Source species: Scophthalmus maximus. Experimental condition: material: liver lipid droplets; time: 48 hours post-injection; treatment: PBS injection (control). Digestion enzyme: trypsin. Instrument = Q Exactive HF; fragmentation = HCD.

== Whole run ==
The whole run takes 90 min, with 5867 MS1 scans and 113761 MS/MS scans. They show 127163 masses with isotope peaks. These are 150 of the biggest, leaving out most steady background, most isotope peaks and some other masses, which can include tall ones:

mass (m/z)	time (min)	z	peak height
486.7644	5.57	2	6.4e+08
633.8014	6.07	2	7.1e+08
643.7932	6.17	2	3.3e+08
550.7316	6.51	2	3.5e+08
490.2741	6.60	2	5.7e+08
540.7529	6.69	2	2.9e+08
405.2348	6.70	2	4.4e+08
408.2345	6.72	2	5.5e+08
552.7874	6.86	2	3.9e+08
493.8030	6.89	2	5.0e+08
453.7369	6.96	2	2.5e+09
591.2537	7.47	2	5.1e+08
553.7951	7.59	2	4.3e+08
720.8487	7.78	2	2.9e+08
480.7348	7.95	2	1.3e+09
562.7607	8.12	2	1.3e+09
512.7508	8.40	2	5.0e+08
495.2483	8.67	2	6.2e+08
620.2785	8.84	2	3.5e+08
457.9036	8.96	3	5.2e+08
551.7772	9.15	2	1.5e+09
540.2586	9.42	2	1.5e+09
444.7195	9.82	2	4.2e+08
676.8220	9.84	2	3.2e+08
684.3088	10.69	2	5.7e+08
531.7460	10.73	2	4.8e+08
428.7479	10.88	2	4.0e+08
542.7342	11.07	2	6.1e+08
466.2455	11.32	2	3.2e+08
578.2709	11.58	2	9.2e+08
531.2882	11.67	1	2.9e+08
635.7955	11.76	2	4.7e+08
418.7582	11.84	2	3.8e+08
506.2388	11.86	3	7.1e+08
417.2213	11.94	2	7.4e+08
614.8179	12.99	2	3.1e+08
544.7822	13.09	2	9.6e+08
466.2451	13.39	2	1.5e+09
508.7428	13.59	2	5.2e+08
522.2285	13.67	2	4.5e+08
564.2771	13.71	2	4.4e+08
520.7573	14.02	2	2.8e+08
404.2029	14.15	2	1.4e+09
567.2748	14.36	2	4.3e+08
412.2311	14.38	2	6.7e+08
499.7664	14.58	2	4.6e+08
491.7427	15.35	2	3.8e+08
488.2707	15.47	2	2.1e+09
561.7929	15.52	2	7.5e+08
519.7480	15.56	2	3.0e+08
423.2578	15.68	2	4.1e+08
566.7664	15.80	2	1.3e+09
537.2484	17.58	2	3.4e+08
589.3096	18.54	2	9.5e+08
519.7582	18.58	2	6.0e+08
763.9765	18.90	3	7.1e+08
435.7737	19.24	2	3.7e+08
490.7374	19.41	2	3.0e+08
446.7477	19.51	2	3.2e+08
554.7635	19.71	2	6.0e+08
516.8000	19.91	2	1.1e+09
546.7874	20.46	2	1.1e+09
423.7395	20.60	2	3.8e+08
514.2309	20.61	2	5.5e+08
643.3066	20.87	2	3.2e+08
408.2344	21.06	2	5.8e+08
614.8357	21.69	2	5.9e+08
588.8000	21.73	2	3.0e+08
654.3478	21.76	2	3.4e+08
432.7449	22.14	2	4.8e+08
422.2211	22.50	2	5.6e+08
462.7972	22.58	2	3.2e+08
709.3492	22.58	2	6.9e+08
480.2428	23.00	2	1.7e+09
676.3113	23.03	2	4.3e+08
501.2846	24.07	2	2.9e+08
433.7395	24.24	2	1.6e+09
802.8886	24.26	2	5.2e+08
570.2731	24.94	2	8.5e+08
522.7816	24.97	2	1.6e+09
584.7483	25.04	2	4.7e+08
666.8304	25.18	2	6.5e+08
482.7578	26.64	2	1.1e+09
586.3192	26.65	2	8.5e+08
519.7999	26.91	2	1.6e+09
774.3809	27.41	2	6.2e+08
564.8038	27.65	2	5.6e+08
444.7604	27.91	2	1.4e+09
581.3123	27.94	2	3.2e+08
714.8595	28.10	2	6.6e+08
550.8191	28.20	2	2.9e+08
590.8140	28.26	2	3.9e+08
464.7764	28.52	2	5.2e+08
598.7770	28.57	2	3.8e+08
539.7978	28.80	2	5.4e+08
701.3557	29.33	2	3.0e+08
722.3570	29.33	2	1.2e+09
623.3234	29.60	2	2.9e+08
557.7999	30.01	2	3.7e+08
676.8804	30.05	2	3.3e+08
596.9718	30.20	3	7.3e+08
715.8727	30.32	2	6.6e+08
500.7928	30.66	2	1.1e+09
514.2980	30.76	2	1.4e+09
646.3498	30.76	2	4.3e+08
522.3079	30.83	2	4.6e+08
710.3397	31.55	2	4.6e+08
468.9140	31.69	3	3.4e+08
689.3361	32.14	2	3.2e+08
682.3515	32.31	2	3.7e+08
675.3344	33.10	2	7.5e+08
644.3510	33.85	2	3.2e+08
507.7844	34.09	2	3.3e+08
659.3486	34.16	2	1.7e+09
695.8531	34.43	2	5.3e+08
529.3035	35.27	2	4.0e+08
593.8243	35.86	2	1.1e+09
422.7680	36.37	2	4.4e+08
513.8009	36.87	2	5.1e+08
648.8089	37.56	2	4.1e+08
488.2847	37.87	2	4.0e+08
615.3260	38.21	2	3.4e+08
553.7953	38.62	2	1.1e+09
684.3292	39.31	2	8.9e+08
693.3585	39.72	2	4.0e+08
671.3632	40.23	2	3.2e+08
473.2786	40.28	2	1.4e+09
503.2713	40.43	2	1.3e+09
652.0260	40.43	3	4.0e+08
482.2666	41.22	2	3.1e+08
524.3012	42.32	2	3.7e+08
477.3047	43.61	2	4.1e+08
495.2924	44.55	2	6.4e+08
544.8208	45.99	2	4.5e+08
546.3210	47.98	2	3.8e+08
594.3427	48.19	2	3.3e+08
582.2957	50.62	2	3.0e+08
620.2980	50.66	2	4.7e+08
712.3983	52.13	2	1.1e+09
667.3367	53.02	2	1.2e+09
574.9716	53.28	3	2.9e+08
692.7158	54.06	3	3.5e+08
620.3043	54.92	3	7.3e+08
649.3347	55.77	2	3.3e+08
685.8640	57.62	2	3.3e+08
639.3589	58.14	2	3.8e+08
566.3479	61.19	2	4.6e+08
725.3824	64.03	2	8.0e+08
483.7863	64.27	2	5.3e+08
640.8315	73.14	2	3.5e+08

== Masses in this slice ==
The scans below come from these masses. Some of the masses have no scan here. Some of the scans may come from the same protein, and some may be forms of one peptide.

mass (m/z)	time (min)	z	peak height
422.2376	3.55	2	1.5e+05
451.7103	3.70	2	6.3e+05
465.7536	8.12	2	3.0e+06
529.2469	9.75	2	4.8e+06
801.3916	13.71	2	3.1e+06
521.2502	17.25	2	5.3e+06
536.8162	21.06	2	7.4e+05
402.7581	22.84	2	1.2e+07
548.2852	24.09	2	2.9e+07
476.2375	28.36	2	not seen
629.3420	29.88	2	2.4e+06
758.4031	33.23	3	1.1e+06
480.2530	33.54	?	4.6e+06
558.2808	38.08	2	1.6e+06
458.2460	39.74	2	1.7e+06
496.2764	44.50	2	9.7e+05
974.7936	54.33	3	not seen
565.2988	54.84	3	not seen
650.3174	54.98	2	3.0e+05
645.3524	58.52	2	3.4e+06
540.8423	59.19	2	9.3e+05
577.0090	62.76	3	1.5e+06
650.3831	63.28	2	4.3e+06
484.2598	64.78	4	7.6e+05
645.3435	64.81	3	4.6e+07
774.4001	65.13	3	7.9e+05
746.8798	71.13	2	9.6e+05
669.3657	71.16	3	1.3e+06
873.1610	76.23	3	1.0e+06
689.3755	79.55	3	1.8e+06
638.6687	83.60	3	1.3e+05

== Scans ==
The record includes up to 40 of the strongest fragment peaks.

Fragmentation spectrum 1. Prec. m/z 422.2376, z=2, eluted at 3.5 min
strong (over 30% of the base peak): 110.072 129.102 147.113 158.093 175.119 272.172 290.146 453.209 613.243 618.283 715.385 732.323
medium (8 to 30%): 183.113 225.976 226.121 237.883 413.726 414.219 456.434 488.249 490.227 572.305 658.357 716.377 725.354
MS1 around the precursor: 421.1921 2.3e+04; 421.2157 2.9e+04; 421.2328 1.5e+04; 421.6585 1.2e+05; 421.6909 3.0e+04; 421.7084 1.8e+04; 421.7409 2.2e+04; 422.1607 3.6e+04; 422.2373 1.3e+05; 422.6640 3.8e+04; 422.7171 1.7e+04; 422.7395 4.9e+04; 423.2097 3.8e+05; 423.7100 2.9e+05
Rank 1: KGAVSEPR
Match confidence: 90%
Runners-up: -
Protein: TOM1-like protein 2 (F2P81_022102, A0A6A4S211)
Peak labels: 715.39 = y7; 272.17 = y2; 175.12 = y1; 158.09 = y1-NH3; 658.36 = y6; 413.73 = prec-NH3^2; 488.25 = y4; 572.31 = b6

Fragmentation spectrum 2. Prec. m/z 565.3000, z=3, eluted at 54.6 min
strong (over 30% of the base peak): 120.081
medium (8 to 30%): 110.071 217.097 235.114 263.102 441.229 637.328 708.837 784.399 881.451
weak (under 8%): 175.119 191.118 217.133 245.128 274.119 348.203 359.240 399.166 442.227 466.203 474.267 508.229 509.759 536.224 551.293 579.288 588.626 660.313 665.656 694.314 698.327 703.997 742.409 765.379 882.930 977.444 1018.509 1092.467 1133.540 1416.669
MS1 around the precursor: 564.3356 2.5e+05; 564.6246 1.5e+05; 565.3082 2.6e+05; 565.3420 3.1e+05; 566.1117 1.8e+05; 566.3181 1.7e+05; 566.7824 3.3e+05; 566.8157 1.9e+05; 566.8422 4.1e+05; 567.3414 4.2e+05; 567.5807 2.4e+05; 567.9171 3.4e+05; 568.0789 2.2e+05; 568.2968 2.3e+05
Rank 1: unidentified
Seems to contain ions of: FDSGSPHLPWDHPFYDIAR, charge 4, m/z 565.02; its peaks: 175.12 = y1; 263.10 = b2; 359.24 = y3; 474.27 = y4; 637.33 = y5; 784.40 = y6; 881.45 = y7; 1018.51 = y8; 1133.54 = y9; 1416.67 = y11

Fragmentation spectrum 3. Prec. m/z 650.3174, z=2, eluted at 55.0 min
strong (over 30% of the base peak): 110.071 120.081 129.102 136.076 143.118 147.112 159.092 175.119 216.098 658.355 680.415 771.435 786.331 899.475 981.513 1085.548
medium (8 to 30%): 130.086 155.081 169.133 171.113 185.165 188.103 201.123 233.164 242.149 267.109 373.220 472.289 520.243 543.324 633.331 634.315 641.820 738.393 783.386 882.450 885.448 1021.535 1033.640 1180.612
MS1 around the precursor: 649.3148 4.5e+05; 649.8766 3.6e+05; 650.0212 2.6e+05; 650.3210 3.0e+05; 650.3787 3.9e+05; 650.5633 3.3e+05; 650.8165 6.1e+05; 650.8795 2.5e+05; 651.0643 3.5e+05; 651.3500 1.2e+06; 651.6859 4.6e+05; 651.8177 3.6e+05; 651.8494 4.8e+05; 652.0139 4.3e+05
Rank 1: FLPGVFM(ox)DAMR
Match confidence: 65%
Runners-up: FLPGVFMDAM(ox)R, probability 20%
The site of the modification is ambiguous.
Protein: Putative dnaJ-like subfamily C member 13 (SMAX5B_017137, A0A2U9CKI7)
Peak labels (top candidate): 175.12 = y1; 120.08 = Imm-F; 786.33 = y6; 520.24 = y9^2; 233.16 = a2
Likely also present: RIPLAEWDAQIDAVTPR, charge 3, m/z 651.02; its peaks: 373.22 = y3; 472.29 = y4; 543.32 = y5; 658.36 = y6; 771.44 = y7; 981.51 = b8; 1180.61 = b10

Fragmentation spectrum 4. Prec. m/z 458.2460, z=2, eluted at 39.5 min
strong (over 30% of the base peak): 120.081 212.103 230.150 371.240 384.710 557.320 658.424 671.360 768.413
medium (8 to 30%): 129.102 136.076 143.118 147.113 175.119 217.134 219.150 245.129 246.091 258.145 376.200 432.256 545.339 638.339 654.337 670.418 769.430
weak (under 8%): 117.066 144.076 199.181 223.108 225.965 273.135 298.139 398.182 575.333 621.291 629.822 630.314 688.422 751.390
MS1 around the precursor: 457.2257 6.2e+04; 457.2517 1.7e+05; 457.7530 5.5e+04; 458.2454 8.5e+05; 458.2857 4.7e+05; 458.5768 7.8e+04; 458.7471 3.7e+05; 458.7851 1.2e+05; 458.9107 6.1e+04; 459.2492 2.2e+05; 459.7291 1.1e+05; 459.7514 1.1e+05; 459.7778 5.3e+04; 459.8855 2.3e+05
Rank 1: FPNWPVR
Match confidence: 99%
Runners-up: -
Protein: Putative dnaJ-like subfamily C member 13 (SMAX5B_017137, A0A2U9CKI7)
Peak labels: 384.71 = y6^2; 671.36 = y5; 120.08 = Imm-F; 371.24 = y3; 557.32 = y4; 768.41 = y6; 212.10 = PN internal; 175.12 = y1; 376.20 = y6-NH3^2; 217.13 = a2; 245.13 = b2; 654.34 = y5-NH3; 398.18 = PNW internal; 751.39 = y6-NH3

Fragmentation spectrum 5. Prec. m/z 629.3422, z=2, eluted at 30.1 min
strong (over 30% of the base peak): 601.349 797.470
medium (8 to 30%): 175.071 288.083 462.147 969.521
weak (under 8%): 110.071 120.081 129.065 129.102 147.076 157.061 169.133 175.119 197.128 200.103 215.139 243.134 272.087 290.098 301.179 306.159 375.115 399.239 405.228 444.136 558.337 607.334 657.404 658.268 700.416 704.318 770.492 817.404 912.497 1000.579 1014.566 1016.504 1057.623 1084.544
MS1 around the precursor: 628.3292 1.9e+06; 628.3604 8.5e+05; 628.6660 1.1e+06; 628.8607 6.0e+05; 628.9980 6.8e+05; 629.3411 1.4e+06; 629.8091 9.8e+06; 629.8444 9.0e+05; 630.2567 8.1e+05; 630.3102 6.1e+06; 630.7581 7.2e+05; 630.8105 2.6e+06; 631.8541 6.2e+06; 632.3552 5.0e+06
Rank 1: EQTELVAQALR
Match confidence: 90%
Runners-up: -
Protein: Putative dnaJ-like subfamily C member 13 (SMAX5B_017137, A0A2U9CKI7)
Peak labels: 657.40 = y6; 558.34 = y5; 1000.58 = y9; 175.12 = y1; 770.49 = y7
Likely also present: SSDGDPVPVVMR, charge 2, m/z 629.81; its peaks: 175.07 = b2; 290.10 = b3; 306.16 = y2; 405.23 = y3; 462.15 = b5; 601.35 = y5; 658.27 = b7; 700.42 = y6; 797.47 = y7; 912.50 = y8; 969.52 = y9; 1084.54 = y10

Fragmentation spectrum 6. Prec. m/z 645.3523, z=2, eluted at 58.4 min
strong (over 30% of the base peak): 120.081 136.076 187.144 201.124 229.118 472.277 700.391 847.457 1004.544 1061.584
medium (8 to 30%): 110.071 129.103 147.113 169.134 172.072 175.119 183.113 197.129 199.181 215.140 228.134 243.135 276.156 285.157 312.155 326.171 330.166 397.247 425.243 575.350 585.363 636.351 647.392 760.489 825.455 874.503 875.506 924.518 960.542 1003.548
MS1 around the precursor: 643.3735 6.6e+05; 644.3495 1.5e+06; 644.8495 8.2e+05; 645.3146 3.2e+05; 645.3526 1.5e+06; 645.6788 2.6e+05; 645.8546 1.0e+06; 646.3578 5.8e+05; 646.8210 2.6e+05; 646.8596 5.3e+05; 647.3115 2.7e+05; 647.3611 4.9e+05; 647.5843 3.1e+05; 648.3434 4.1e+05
Rank 1: VETIFDLPVEK
Match confidence: 99%
Runners-up: -
Protein: Large ribosomal subunit protein uL13 (SMAX5B_000260, A0A2U9CNX5)
Peak labels: 847.46 = y7; 229.12 = b2; 472.28 = y4; 1061.58 = y9; 201.12 = a2; 187.14 = TI-CO internal; 120.08 = Imm-F; 700.39 = y6; 585.36 = y5; 330.17 = b3; 312.16 = b3-H2O; 960.54 = y8; 215.14 = TI internal; 129.10 = y1-H2O; 147.11 = y1; 425.24 = b4-H2O; 326.17 = DLP internal; 197.13 = PV internal; 276.16 = y2; 169.13 = PV-CO internal; 636.35 = prec-H2O^2
Likely also present: NGLEDIASTLVR, charge 2, m/z 644.35; its peaks: 172.07 = b2; 175.12 = y1; 285.16 = b3; 575.35 = y5; 874.50 = y8; 1003.55 = y9

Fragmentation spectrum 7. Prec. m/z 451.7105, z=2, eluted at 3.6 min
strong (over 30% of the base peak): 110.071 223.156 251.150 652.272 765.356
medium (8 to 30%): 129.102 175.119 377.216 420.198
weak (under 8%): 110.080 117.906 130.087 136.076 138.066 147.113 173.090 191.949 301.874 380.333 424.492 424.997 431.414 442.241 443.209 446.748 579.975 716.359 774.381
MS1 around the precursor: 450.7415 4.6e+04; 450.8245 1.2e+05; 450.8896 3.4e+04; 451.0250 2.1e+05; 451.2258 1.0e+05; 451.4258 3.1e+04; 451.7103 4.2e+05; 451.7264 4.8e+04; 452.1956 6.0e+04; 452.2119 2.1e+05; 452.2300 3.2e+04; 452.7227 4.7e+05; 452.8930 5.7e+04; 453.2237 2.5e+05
Rank 1: HLC(cam)DTTR
Match confidence: 98%
Runners-up: -
Protein: Putative dnaJ-like subfamily C member 13 (SMAX5B_017137, A0A2U9CKI7)
Peak labels: 110.07 = Imm-H; 652.27 = y5; 765.36 = y6; 223.16 = a2; 251.15 = b2; 377.22 = y3; 175.12 = y1

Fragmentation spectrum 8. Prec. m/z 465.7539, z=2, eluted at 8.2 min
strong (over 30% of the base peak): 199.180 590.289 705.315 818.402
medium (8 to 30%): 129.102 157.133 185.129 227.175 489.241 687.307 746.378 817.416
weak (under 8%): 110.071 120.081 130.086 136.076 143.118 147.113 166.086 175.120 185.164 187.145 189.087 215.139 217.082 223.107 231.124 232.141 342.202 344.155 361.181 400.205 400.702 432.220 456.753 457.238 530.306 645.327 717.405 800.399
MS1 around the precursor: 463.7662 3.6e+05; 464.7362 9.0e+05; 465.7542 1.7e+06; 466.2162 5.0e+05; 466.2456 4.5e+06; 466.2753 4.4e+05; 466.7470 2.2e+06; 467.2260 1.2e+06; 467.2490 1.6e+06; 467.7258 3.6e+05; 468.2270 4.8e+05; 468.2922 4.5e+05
Rank 1: IATDQLNR
Match confidence: 99%
Runners-up: -
Protein: Putative dnaJ-like subfamily C member 13 (SMAX5B_017137, A0A2U9CKI7)
Peak labels: 746.38 = y6; 157.13 = a2; 817.42 = y7; 185.13 = b2; 175.12 = y1; 400.70 = y7-NH3^2; 645.33 = y5; 530.31 = y4; 800.40 = y7-NH3; 456.75 = prec-H2O^2; 400.21 = y7-H2O^2; 457.24 = prec-NH3^2

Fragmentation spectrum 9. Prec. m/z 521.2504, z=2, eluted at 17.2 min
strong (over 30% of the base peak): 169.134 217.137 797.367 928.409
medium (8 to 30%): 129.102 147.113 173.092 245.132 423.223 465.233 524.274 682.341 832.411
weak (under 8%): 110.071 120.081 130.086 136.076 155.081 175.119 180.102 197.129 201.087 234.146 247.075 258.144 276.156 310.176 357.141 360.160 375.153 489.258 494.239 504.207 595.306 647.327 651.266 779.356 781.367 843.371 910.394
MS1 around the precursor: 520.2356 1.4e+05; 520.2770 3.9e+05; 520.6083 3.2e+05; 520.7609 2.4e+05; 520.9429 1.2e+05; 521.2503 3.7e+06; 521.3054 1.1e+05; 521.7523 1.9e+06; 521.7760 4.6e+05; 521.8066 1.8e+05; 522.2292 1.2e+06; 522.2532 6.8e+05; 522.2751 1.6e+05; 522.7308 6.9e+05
Rank 1: IMDSATFEK
Match confidence: 99%
Runners-up: -
Protein: Large ribosomal subunit protein uL13 (SMAX5B_000260, A0A2U9CNX5)
Peak labels: 797.37 = y7; 217.14 = a2; 928.41 = y8; 682.34 = y6; 245.13 = b2; 423.22 = y3; 173.09 = AT internal; 147.11 = y1; 524.27 = y4; 129.10 = y1-H2O; 779.36 = y7-H2O; 276.16 = y2; 120.08 = Imm-F; 595.31 = y5; 130.09 = y1-NH3; 155.08 = AT-H2O internal; 258.14 = y2-H2O; 910.39 = y8-H2O; 375.15 = DSAT internal; 360.16 = b3; 247.08 = MD internal

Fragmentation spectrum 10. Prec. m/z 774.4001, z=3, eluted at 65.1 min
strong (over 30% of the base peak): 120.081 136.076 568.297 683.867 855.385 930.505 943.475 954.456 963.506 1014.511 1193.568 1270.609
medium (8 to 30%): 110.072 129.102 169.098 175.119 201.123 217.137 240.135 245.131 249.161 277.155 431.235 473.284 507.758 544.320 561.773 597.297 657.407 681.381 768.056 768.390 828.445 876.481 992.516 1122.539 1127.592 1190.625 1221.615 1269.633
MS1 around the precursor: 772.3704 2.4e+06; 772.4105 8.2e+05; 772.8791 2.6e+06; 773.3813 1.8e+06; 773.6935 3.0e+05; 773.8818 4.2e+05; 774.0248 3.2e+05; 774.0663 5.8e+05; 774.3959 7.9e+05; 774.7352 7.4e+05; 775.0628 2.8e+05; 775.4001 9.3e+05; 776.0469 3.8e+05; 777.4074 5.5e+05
Rank 1: ERPEDLDVPAALADFIHQQR at M+1
Match confidence: 99%
Runners-up: -
Protein: Exosome complex component 10 (EXOSC10, A0A2U9BZD8)
Peak labels: 954.46 = b8; 855.39 = b7; 1014.51 = y8; 120.08 = Imm-F; 568.30 = y4; 943.48 = y7; 1193.57 = b11; 683.87 = y12^2; 240.14 = PAA internal; 768.39 = prec-NH3^3; 1127.59 = y9; 175.12 = y1; 169.10 = PA internal; 597.30 = b11^2; 110.07 = Imm-H; 681.38 = y5; 828.45 = y6; 561.77 = b10^2; 431.24 = y3; 768.06 = prec-H2O^3; 1122.54 = b10; 507.76 = y8^2

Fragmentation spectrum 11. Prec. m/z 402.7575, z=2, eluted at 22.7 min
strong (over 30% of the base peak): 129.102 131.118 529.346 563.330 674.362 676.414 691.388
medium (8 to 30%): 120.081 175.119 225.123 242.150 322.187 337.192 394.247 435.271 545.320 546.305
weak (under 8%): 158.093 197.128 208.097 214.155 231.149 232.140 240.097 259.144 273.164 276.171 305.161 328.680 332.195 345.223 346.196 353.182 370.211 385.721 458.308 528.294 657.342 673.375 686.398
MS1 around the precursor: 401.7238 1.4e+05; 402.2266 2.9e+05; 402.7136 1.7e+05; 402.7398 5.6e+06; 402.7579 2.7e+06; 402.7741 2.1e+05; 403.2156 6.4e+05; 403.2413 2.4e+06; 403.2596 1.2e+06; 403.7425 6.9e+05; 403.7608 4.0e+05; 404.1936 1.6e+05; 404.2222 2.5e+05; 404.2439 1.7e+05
Rank 1: KFALLGR
Match confidence: 99%
Runners-up: -
Protein: Large ribosomal subunit protein uL13 (SMAX5B_000260, A0A2U9CNX5)
Peak labels: 676.41 = y6; 529.35 = y5; 175.12 = y1; 120.08 = Imm-F; 394.25 = prec-NH3^2; 458.31 = y4; 345.22 = y3; 276.17 = b2; 158.09 = y1-NH3; 232.14 = y2; 259.14 = b2-NH3; 332.20 = FAL internal

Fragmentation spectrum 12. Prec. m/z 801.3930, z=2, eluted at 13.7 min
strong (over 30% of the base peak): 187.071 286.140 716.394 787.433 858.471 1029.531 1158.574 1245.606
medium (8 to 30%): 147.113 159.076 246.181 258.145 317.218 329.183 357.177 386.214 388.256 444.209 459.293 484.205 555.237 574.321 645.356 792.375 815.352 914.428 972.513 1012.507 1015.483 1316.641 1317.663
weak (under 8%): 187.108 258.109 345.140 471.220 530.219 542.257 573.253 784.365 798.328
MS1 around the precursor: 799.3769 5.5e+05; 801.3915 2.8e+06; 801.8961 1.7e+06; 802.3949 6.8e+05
Rank 1: GEVASEGNAAAADAAAVK
Match confidence: 99%
Runners-up: -
Protein: Macrophage myristoylated alanine-rich C kinase substrate (A0F033)
Peak labels: 1029.53 = y12; 1245.61 = y14; 286.14 = b3; 787.43 = y9; 716.39 = y8; 187.07 = b2; 858.47 = y10; 1158.57 = y13; 645.36 = y7; 1316.64 = y15; 972.51 = y11; 357.18 = b4; 459.29 = y5; 574.32 = y6; 147.11 = y1; 317.22 = y3; 258.15 = a3; 159.08 = a2; 388.26 = y4; 444.21 = b5; 1012.51 = y12-NH3; 555.24 = b6-H2O; 246.18 = y2; 815.35 = b9; 329.18 = a4; 798.33 = b9-NH3; 345.14 = ASEG internal; 258.11 = AAD internal; 573.25 = b6

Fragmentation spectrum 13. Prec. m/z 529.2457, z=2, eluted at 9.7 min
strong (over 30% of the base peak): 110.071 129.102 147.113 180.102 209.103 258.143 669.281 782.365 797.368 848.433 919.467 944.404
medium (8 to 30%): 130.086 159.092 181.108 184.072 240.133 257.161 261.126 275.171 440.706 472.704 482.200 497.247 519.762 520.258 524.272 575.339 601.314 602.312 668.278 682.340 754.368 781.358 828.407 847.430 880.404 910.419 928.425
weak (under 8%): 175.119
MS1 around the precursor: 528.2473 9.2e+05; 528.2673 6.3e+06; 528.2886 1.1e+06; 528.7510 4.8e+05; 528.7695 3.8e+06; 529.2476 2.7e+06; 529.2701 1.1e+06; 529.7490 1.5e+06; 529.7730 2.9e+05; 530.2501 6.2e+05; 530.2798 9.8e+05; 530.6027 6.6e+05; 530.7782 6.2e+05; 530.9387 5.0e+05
Relative to scan 9, this peptide measures about 15.99 Da heavier. Recurring here: that scan's y1, y4, y6 and y7. Shifted by that mass: scan 9's b2 to 261.13, y8 to 944.40.
Rank 1: IM(ox)DSATFEK
Match confidence: 99%
Runners-up: -
Protein: Large ribosomal subunit protein uL13 (SMAX5B_000260, A0A2U9CNX5)
Peak labels: 797.37 = y7; 944.40 = y8; 129.10 = y1-H2O; 147.11 = y1; 258.14 = y2-H2O; 497.25 = prec-CH4SO^2; 130.09 = y1-NH3; 880.40 = y8-CH4SO; 682.34 = y6; 261.13 = b2; 440.71 = y8-CH4SO^2; 524.27 = y4; 472.70 = y8^2
Likely also present: HAGTDWIQK, charge 2, m/z 528.27; its peaks: 209.10 = b2; 275.17 = y2; 482.20 = b5; 668.28 = b6; 781.36 = b7; 847.43 = y7

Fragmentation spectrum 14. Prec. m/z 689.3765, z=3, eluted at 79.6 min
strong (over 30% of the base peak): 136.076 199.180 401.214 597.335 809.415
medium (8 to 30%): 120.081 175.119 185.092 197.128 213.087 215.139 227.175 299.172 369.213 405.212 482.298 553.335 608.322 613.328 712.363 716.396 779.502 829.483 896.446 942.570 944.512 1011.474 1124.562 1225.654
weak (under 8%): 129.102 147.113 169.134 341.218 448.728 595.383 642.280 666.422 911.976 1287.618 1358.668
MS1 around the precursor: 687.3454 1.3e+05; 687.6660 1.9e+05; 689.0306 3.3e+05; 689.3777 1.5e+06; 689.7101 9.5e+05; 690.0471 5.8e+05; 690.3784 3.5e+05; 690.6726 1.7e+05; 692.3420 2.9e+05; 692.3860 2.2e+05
Rank 1: ILPTGLLAYLDSPDPVPER
Match confidence: 99%
Runners-up: -
Protein: Putative dnaJ-like subfamily C member 13 (SMAX5B_017137, A0A2U9CKI7)
Peak labels: 597.34 = y5; 401.21 = y3; 809.42 = y7; 199.18 = a2; 136.08 = Imm-Y; 1011.47 = y9; 553.34 = PTGLLA internal; 405.21 = y7^2; 213.09 = PD internal; 896.45 = y8; 227.18 = b2; 299.17 = y5^2; 482.30 = b5; 369.21 = LPTG internal; 185.09 = SP internal; 712.36 = y6; 175.12 = y1; 779.50 = b8; 1124.56 = y10; 942.57 = b9; 197.13 = PV internal; 595.38 = b6; 448.73 = y8^2; 1287.62 = y11; 169.13 = PV-CO internal; 1358.67 = y12

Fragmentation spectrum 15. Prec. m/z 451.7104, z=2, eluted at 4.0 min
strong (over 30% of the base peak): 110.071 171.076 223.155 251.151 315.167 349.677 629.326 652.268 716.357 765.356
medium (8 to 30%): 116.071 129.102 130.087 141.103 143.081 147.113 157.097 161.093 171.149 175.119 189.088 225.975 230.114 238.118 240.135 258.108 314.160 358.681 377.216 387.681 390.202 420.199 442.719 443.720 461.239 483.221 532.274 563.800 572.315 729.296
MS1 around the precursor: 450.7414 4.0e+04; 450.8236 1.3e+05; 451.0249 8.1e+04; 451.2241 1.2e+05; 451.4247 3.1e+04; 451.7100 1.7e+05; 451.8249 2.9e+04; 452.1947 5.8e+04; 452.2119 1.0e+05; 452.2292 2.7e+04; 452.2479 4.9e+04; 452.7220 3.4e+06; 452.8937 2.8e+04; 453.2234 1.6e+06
The same precursor as scan 7 and at about the same time. Shared peaks include that scan's b2, y1, y3, y5 and y6.
Rank 1: HLC(cam)DTTR
Match confidence: 90%
Runners-up: -
Protein: Putative dnaJ-like subfamily C member 13 (SMAX5B_017137, A0A2U9CKI7)
Peak labels: 110.07 = Imm-H; 652.27 = y5; 765.36 = y6; 223.16 = a2; 251.15 = b2; 377.22 = y3; 175.12 = y1

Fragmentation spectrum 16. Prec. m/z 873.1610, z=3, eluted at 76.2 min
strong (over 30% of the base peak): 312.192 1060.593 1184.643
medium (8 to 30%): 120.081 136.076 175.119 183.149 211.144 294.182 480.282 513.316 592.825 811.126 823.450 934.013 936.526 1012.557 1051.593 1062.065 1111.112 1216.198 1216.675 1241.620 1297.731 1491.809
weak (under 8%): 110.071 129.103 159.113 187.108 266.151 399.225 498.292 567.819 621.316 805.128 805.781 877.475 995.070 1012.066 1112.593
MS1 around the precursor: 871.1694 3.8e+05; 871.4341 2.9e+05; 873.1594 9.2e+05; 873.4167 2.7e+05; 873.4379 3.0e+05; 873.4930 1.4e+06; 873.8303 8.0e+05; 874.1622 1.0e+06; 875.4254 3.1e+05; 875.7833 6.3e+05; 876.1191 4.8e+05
Rank 1: VSPLTPGVIYVGHLPQGLFEPQLR
Match confidence: 90%
Runners-up: -
Protein: Putative MKI67 FHA domain-interacting nucleolar phosphoprotein (SMAX5B_021659, A0A2U9C881)
Peak labels: 1060.59 = y19^2; 1184.64 = y10; 312.19 = PLT internal; 211.14 = PL internal; 1111.11 = y20^2; 183.15 = PL-CO internal; 120.08 = Imm-F; 294.18 = PLT-H2O internal; 592.83 = y10^2; 1491.81 = y13; 811.13 = y22^3; 934.01 = y16^2; 513.32 = y4; 136.08 = Imm-Y; 480.28 = b5-H2O; 175.12 = y1; 1051.59 = y19-H2O^2; 1297.73 = y11; 110.07 = Imm-H; 187.11 = b2; 159.11 = a2; 877.48 = y15^2; 399.23 = SPLT internal; 498.29 = b5; 1012.07 = y18^2; 266.15 = b3-H2O

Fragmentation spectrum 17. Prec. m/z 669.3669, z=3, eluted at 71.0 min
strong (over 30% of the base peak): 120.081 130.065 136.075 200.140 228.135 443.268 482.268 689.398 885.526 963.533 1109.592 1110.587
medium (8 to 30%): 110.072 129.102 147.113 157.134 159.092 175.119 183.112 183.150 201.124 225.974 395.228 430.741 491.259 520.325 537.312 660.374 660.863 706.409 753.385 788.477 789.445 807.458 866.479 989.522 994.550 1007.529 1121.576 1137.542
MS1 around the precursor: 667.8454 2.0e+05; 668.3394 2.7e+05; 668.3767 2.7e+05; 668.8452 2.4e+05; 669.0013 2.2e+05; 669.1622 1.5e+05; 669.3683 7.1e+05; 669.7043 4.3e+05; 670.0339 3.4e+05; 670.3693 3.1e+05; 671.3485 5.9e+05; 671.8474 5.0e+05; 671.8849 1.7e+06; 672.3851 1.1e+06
Rank 1: HLVGLWTAENPVAMNLLK
Match confidence: 90%
Runners-up: -
Protein: Putative dnaJ-like subfamily C member 13 (SMAX5B_017137, A0A2U9CKI7)
Peak labels: 885.53 = y8; 443.27 = y8^2; 1110.59 = y10-H2O; 689.40 = y6; 110.07 = Imm-H; 989.52 = b9-H2O; 147.11 = y1; 159.09 = Imm-W; 520.33 = b5; 807.46 = b7; 789.45 = b7-H2O; 430.74 = b8-H2O^2; 1007.53 = b9; 1121.58 = b10; 395.23 = b7-H2O^2; 788.48 = y7; 129.10 = y1-H2O; 706.41 = b6

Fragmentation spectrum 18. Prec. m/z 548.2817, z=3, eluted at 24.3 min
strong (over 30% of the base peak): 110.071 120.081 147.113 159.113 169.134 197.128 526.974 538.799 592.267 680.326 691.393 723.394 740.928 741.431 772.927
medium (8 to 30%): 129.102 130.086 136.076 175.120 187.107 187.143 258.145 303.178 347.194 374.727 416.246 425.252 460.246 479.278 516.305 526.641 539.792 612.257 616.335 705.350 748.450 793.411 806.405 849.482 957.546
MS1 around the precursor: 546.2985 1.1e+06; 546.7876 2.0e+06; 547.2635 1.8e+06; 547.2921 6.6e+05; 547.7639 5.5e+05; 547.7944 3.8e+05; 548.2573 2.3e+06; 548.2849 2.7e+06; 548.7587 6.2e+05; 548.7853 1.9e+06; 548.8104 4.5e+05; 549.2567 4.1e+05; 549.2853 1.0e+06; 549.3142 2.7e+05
Rank 1: HLHTSLFTISSDQR at M+1
Match confidence: 80%
Runners-up: something unlisted, probability 20%
Protein: Putative dnaJ-like subfamily C member 13 (SMAX5B_017137, A0A2U9CKI7), if the peptide is right
Peak labels: 110.07 = Imm-H; 592.27 = y5; 120.08 = Imm-F; 806.41 = y7; 303.18 = y2; 705.35 = y6; 175.12 = y1; 460.25 = b8-H2O^2

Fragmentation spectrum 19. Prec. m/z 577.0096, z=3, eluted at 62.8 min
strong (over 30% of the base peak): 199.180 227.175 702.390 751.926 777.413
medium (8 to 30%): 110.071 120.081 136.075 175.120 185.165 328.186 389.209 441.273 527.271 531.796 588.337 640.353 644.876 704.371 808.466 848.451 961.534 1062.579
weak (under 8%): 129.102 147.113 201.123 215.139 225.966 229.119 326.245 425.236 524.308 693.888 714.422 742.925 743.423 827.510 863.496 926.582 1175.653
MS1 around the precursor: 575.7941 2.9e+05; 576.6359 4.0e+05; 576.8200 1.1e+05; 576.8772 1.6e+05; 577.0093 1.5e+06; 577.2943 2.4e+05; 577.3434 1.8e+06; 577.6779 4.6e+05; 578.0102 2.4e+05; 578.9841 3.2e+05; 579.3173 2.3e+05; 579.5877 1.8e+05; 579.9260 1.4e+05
Rank 1: ILVDLLTLAHLHTNR
Match confidence: 99%
Runners-up: -
Protein: Putative dnaJ-like subfamily C member 13 (SMAX5B_017137, A0A2U9CKI7)
Peak labels: 199.18 = a2; 751.93 = y13^2; 227.18 = b2; 702.39 = y12^2; 777.41 = y6; 848.45 = y7; 1062.58 = y9; 588.34 = y10^2; 644.88 = y11^2; 808.47 = y14^2; 328.19 = LVD internal; 531.80 = y9^2; 527.27 = y4; 640.35 = y5; 961.53 = y8; 110.07 = Imm-H; 389.21 = y6^2; 175.12 = y1; 441.27 = b4; 743.42 = y13-NH3^2; 229.12 = DL internal; 326.25 = b3; 215.14 = LT internal; 201.12 = DL-CO internal; 1175.65 = y10; 742.93 = y13-H2O^2

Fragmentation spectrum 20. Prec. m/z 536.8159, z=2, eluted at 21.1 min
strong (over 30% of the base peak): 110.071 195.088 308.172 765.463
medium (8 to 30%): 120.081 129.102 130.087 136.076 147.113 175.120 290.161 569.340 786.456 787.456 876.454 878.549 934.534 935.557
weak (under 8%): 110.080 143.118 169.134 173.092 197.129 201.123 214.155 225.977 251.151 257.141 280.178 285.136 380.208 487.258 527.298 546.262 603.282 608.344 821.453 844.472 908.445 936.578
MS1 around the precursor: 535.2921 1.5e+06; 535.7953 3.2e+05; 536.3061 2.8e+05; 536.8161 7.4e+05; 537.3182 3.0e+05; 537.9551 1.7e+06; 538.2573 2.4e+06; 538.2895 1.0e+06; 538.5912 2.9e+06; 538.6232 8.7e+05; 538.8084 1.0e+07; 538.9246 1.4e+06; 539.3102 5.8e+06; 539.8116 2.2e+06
Rank 1: HGIPVPVTPR
Match confidence: 99%
Runners-up: -
Protein: Argininosuccinate synthase (ASS1, A0A8D3DLN5)
Peak labels: 765.46 = y7; 110.07 = Imm-H; 308.17 = b3; 195.09 = b2; 290.16 = b3-H2O; 935.56 = y9; 175.12 = y1; 569.34 = y5; 878.55 = y8; 169.13 = PV-CO internal; 280.18 = a3; 201.12 = VT internal; 197.13 = PV internal

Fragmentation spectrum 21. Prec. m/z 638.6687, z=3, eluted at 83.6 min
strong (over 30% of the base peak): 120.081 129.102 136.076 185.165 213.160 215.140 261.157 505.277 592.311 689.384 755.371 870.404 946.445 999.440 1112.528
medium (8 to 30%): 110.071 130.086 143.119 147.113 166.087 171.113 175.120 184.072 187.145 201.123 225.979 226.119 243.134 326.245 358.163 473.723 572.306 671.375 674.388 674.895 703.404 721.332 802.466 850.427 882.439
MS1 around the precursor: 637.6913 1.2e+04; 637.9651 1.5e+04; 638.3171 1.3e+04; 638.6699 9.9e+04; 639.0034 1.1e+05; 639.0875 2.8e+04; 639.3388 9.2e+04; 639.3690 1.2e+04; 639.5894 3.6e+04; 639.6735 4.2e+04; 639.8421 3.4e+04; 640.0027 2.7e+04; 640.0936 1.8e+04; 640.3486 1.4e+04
Rank 1: IVLFDTLLEDYSPFNK
Match confidence: 99%
Runners-up: -
Protein: Large ribosomal subunit protein uL13 (SMAX5B_000260, A0A2U9CNX5)
Peak labels: 505.28 = y4; 120.08 = Imm-F; 136.08 = Imm-Y; 185.17 = a2; 592.31 = y5; 999.44 = y8; 213.16 = b2; 870.40 = y7; 129.10 = y1-H2O; 689.38 = b6; 215.14 = TL internal; 755.37 = y6; 1112.53 = y9; 261.16 = y2; 671.38 = b6-H2O; 187.15 = TL-CO internal; 147.11 = y1; 802.47 = b7; 358.16 = LED internal; 130.09 = y1-NH3; 243.13 = LE internal; 326.25 = b3

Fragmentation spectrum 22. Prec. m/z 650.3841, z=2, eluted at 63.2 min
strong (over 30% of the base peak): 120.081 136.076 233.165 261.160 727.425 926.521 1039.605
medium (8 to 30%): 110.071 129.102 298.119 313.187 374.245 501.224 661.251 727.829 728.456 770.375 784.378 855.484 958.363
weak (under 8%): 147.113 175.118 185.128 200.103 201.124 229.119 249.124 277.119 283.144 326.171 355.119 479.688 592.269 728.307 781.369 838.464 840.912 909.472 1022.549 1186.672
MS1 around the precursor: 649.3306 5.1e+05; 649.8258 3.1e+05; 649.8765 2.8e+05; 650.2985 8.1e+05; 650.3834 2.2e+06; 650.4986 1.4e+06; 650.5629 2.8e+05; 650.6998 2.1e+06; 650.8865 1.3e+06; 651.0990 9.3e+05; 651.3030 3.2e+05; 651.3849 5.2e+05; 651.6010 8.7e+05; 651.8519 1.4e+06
Rank 1: IFIAQPGWVLR
Match confidence: 99%
Runners-up: -
Protein: Putative dnaJ-like subfamily C member 13 (SMAX5B_017137, A0A2U9CKI7)
Peak labels: 261.16 = b2; 926.52 = y8; 120.08 = Imm-F; 233.17 = a2; 1039.61 = y9; 855.48 = y7; 374.25 = b3; 313.19 = IAQ internal; 175.12 = y1; 185.13 = IA internal; 1186.67 = y10; 200.10 = AQ internal; 838.46 = y7-NH3

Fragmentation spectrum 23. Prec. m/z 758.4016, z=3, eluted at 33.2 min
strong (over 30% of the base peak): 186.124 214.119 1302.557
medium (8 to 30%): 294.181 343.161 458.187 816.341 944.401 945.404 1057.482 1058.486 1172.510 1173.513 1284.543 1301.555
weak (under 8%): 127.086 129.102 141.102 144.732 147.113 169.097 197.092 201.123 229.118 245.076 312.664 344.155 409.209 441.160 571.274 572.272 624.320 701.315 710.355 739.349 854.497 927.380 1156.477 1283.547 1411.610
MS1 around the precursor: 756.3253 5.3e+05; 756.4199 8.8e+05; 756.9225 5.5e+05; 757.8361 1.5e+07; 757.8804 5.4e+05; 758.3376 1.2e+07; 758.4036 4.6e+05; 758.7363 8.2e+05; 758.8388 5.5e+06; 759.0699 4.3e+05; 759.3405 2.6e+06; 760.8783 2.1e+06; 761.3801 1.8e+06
Rank 1: KPVSLEVTPGGIDQIDPHTNR
Match confidence: 60%
Runners-up: something unlisted, probability 40%
Protein: Putative dnaJ-like subfamily C member 13 (SMAX5B_017137, A0A2U9CKI7), if the peptide is right
Peak labels: 624.32 = y5; 854.50 = b8; 739.35 = y6; 312.66 = y5^2; 710.36 = y13^2
Likely also present: NVEDLQDEYDFK, charge 2, m/z 757.84; its peaks: 147.11 = y1; 214.12 = b2; 294.18 = y2; 343.16 = b3; 409.21 = y3; 458.19 = b4; 571.27 = b5; 572.27 = y4; 701.32 = y5; 816.34 = y6; 944.40 = y7; 1057.48 = y8; 1172.51 = y9; 1301.56 = y10

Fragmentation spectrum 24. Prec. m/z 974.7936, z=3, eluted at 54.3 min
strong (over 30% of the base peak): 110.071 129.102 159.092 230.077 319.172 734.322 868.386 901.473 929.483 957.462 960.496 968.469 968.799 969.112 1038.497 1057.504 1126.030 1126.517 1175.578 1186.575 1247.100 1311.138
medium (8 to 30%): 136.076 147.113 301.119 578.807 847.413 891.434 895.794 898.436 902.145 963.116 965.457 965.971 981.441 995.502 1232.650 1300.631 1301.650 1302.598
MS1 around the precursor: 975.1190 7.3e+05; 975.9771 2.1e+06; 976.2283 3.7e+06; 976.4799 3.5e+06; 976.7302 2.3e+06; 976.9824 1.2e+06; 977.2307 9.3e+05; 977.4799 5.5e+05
Rank 1: DNAEAAVHIFEGTHENPELIWNDGSR at M+1
Match confidence: 90%
Runners-up: -
Protein: Putative dnaJ-like subfamily C member 13 (SMAX5B_017137, A0A2U9CKI7)
Peak labels: 968.80 = prec-H2O^3 iso1; 1186.58 = y10; 1126.03 = y19^2; 868.39 = b16^2; 110.07 = Imm-H; 968.47 = prec-H2O^3; 734.32 = y6; 159.09 = Imm-W; 1057.50 = y18^2; 319.17 = y3; 1311.14 = y23^2; 1175.58 = y20^2; 230.08 = b2; 960.50 = y8; 1300.63 = y11; 1302.60 = y23-NH3^2; 847.41 = y7; 981.44 = b18^2; 301.12 = b3

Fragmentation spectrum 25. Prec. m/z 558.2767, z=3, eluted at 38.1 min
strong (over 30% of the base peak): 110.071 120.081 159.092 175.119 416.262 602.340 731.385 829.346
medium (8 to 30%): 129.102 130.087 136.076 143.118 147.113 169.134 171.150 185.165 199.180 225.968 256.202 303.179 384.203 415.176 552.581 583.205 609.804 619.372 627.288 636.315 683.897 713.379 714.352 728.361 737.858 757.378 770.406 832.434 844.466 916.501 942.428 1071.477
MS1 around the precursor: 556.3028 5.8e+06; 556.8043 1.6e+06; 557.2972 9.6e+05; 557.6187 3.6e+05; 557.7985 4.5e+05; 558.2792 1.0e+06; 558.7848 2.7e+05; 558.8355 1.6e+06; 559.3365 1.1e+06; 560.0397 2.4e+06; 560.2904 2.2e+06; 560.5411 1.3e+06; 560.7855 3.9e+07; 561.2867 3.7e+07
Rank 1: VFHGADSDIEWLQR
Match confidence: 99%
Runners-up: -
Protein: Exosome complex component 10 (EXOSC10, A0A2U9BZD8)
Peak labels: 829.35 = b8; 602.34 = y4; 731.39 = y5; 159.09 = Imm-W; 416.26 = y3; 175.12 = y1; 110.07 = Imm-H; 120.08 = Imm-F; 303.18 = y2; 1071.48 = b10; 384.20 = b3; 942.43 = b9; 627.29 = b6; 415.18 = b8^2; 714.35 = y5-NH3; 713.38 = y5-H2O; 844.47 = y6

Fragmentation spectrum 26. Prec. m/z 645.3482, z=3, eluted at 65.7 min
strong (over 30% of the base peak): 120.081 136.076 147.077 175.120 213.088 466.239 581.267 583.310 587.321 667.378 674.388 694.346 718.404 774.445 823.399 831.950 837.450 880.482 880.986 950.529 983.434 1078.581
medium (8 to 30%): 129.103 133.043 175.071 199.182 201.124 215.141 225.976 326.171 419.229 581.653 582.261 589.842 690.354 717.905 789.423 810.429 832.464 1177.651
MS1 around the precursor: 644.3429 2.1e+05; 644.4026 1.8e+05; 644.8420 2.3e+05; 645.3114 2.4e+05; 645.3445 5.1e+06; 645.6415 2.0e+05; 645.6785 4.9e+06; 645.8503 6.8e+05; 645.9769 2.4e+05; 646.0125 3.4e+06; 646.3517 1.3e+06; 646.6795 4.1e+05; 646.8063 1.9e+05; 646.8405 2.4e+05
Rank 1: SSPDLTGVVQIYEELKR
Match confidence: 99%
Runners-up: -
Protein: TOM1-like protein 2 (F2P81_022102, A0A6A4S211)
Peak labels: 587.32 = y15^3; 837.45 = y6; 136.08 = Imm-Y; 213.09 = PD internal; 583.31 = PDLTGV internal; 950.53 = y7; 774.45 = y13^2; 667.38 = y11^2; 147.08 = a2; 880.99 = y15^2 iso1; 1078.58 = y8; 880.48 = y15^2; 175.12 = y1; 831.95 = y14^2; 674.39 = y5; 175.07 = b2; 326.17 = PDL internal; 717.91 = y12^2; 1177.65 = y9; 215.14 = LT internal; 419.23 = y6^2

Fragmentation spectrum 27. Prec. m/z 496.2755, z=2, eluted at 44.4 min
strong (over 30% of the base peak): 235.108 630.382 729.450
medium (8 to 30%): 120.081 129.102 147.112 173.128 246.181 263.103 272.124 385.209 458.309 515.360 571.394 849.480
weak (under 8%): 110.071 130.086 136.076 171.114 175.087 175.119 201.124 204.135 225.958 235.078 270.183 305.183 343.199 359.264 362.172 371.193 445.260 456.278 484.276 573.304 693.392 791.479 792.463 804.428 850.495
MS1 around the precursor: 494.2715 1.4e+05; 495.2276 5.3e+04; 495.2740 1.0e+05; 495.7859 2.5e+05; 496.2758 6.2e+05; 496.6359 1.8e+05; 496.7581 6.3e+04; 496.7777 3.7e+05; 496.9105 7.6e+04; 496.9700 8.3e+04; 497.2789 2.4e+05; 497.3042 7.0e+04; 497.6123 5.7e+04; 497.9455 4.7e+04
Rank 1: DFVDGVLVK
Match confidence: 99%
Runners-up: -
Protein: TOM1-like protein 2 (F2P81_022102, A0A6A4S211)
Peak labels: 235.11 = a2; 729.45 = y7; 630.38 = y6; 263.10 = b2; 120.08 = Imm-F; 515.36 = y5; 385.21 = DGVL internal; 147.11 = y1; 272.12 = VDG internal; 129.10 = y1-H2O; 246.18 = y2; 359.26 = y3; 371.19 = VDGV internal; 270.18 = GVL internal; 130.09 = y1-NH3; 362.17 = b3

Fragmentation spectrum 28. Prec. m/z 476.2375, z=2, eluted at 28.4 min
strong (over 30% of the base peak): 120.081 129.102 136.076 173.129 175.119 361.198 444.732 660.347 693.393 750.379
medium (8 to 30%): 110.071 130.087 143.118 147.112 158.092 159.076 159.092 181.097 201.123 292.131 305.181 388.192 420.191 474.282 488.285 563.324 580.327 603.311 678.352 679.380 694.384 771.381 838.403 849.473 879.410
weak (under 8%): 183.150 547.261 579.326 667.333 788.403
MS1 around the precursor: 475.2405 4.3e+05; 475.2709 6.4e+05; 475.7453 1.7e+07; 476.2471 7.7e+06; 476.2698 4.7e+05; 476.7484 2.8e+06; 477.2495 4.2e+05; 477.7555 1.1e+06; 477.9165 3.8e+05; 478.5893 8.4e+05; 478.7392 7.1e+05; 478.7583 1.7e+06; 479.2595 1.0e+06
Rank 1: YQLADWR
Match confidence: 98%
Runners-up: -
Protein: Exosome complex component 10 (EXOSC10, A0A2U9BZD8)
Peak labels: 136.08 = Imm-Y; 660.35 = y5; 361.20 = y2; 175.12 = y1; 292.13 = b2; 771.38 = y6-NH3; 159.09 = Imm-W; 158.09 = y1-NH3; 788.40 = y6; 547.26 = y4

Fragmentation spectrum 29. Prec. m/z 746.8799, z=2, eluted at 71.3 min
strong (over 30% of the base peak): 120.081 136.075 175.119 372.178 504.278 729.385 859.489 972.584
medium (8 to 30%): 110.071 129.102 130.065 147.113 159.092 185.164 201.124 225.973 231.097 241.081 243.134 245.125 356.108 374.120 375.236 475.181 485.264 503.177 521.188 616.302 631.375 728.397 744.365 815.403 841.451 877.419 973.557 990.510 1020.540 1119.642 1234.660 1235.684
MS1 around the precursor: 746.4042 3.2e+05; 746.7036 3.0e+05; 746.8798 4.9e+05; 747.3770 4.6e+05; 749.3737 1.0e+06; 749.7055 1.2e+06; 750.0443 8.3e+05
Rank 1: EEDFIIDTLELR
Match confidence: 99%
Runners-up: -
Protein: Exosome complex component 10 (EXOSC10, A0A2U9BZD8)
Peak labels: 120.08 = Imm-F; 859.49 = y7; 175.12 = y1; 972.58 = y8; 729.39 = y6-NH3; 728.40 = y6-H2O; 356.11 = b3-H2O; 243.13 = LE internal; 1234.66 = y10; 241.08 = b2-H2O; 631.38 = y5; 374.12 = b3; 503.18 = b4-H2O; 1119.64 = y9; 521.19 = b4; 231.10 = a2

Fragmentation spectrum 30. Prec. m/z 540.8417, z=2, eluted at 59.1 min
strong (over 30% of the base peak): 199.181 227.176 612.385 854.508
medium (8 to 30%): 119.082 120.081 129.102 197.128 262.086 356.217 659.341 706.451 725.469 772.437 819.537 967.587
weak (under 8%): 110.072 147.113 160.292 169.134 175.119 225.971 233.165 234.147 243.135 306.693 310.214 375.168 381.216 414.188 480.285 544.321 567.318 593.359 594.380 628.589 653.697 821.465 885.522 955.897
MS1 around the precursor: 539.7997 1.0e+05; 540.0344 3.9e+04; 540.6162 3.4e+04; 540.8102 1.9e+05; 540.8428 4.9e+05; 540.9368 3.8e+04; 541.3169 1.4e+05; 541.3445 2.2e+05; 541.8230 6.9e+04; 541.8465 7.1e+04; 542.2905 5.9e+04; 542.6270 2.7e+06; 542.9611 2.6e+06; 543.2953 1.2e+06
Rank 1: IIELPNIIR
Match confidence: 85%
Runners-up: something unlisted, probability 15%
Protein: Putative dnaJ-like subfamily C member 13 (SMAX5B_017137, A0A2U9CKI7)
Peak labels: 854.51 = y7; 199.18 = a2; 612.39 = y5; 227.18 = b2; 725.47 = y6; 356.22 = b3; 967.59 = y8; 175.12 = y1; 243.14 = IE internal; 306.69 = y5^2

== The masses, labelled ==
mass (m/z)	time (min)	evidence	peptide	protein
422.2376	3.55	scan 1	KGAVSEPR	TOM1-like protein 2 (A0A6A4S211)
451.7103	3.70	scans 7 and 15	HLC(cam)DTTR	Putative dnaJ-like subfamily C member 13 (A0A2U9CKI7)
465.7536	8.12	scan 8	IATDQLNR	Putative dnaJ-like subfamily C member 13 (A0A2U9CKI7)
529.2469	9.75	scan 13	IM(ox)DSATFEK	Large ribosomal subunit protein uL13 (A0A2U9CNX5)
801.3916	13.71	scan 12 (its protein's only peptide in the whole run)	GEVASEGNAAAADAAAVK	Macrophage myristoylated alanine-rich C kinase substrate (A0F033) (rests on one peptide)
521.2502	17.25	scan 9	IMDSATFEK	Large ribosomal subunit protein uL13 (A0A2U9CNX5)
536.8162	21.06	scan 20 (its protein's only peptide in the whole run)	HGIPVPVTPR	ASS1 (rests on one peptide)
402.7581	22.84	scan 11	KFALLGR	Large ribosomal subunit protein uL13 (A0A2U9CNX5)
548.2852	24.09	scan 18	HLHTSLFTISSDQR at M+1 (uncertain)	Putative dnaJ-like subfamily C member 13 (A0A2U9CKI7), if the peptide is right
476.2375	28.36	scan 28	YQLADWR	EXOSC10
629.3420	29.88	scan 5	EQTELVAQALR	Putative dnaJ-like subfamily C member 13 (A0A2U9CKI7)
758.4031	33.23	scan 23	KPVSLEVTPGGIDQIDPHTNR (uncertain)	Putative dnaJ-like subfamily C member 13 (A0A2U9CKI7), if the peptide is right
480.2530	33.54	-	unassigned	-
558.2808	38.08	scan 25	VFHGADSDIEWLQR	EXOSC10
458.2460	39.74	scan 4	FPNWPVR	Putative dnaJ-like subfamily C member 13 (A0A2U9CKI7)
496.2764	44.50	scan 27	DFVDGVLVK	TOM1-like protein 2 (A0A6A4S211)
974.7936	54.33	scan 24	DNAEAAVHIFEGTHENPELIWNDGSR at M+1	Putative dnaJ-like subfamily C member 13 (A0A2U9CKI7)
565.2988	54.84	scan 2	unassigned	-
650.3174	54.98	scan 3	FLPGVFM(ox)DAMR (site uncertain)	Putative dnaJ-like subfamily C member 13 (A0A2U9CKI7)
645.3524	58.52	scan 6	VETIFDLPVEK	Large ribosomal subunit protein uL13 (A0A2U9CNX5)
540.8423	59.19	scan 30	IIELPNIIR	Putative dnaJ-like subfamily C member 13 (A0A2U9CKI7)
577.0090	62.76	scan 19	ILVDLLTLAHLHTNR	Putative dnaJ-like subfamily C member 13 (A0A2U9CKI7)
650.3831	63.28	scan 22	IFIAQPGWVLR	Putative dnaJ-like subfamily C member 13 (A0A2U9CKI7)
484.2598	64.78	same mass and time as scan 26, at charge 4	SSPDLTGVVQIYEELKR	TOM1-like protein 2 (A0A6A4S211)
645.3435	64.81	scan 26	SSPDLTGVVQIYEELKR	TOM1-like protein 2 (A0A6A4S211)
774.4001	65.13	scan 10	ERPEDLDVPAALADFIHQQR at M+1	EXOSC10
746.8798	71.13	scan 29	EEDFIIDTLELR	EXOSC10
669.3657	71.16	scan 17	HLVGLWTAENPVAMNLLK	Putative dnaJ-like subfamily C member 13 (A0A2U9CKI7)
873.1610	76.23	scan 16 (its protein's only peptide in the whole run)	VSPLTPGVIYVGHLPQGLFEPQLR	Putative MKI67 FHA domain-interacting nucleolar phosphoprotein (A0A2U9C881) (rests on one peptide)
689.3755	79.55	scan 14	ILPTGLLAYLDSPDPVPER	Putative dnaJ-like subfamily C member 13 (A0A2U9CKI7)
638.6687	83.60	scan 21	IVLFDTLLEDYSPFNK	Large ribosomal subunit protein uL13 (A0A2U9CNX5)

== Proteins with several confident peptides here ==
- Scans 1, 26 and 27: 3 peptides of TOM1-like protein 2 (F2P81_022102, A0A6A4S211). These scans cover residues 281-289, 318-334 and 569-576 of its 667 residues.
- Scans 3, 4, 5, 7, 8, 14, 15, 17, 19, 22, 24 and 30: 11 peptides of Putative dnaJ-like subfamily C member 13 (SMAX5B_017137, A0A2U9CKI7). These scans cover residues 667-684, 686-704, 717-724, 968-982, 1290-1303, 1524-1532, 1944-1980, 2032-2042 and 2165-2175 of its 2285 residues. Scans 18 and 23 may belong here too.
- Scans 6, 9, 11, 13 and 21: 4 peptides of Large ribosomal subunit protein uL13 (SMAX5B_000260, A0A2U9CNX5). These scans cover residues 2-12, 53-61, 272-287 and 511-517 of its 580 residues.
- Scans 10, 25, 28 and 29: 4 peptides of Exosome complex component 10 (EXOSC10, A0A2U9BZD8). These scans cover residues 228-247, 337-348, 366-379 and 421-427 of its 894 residues.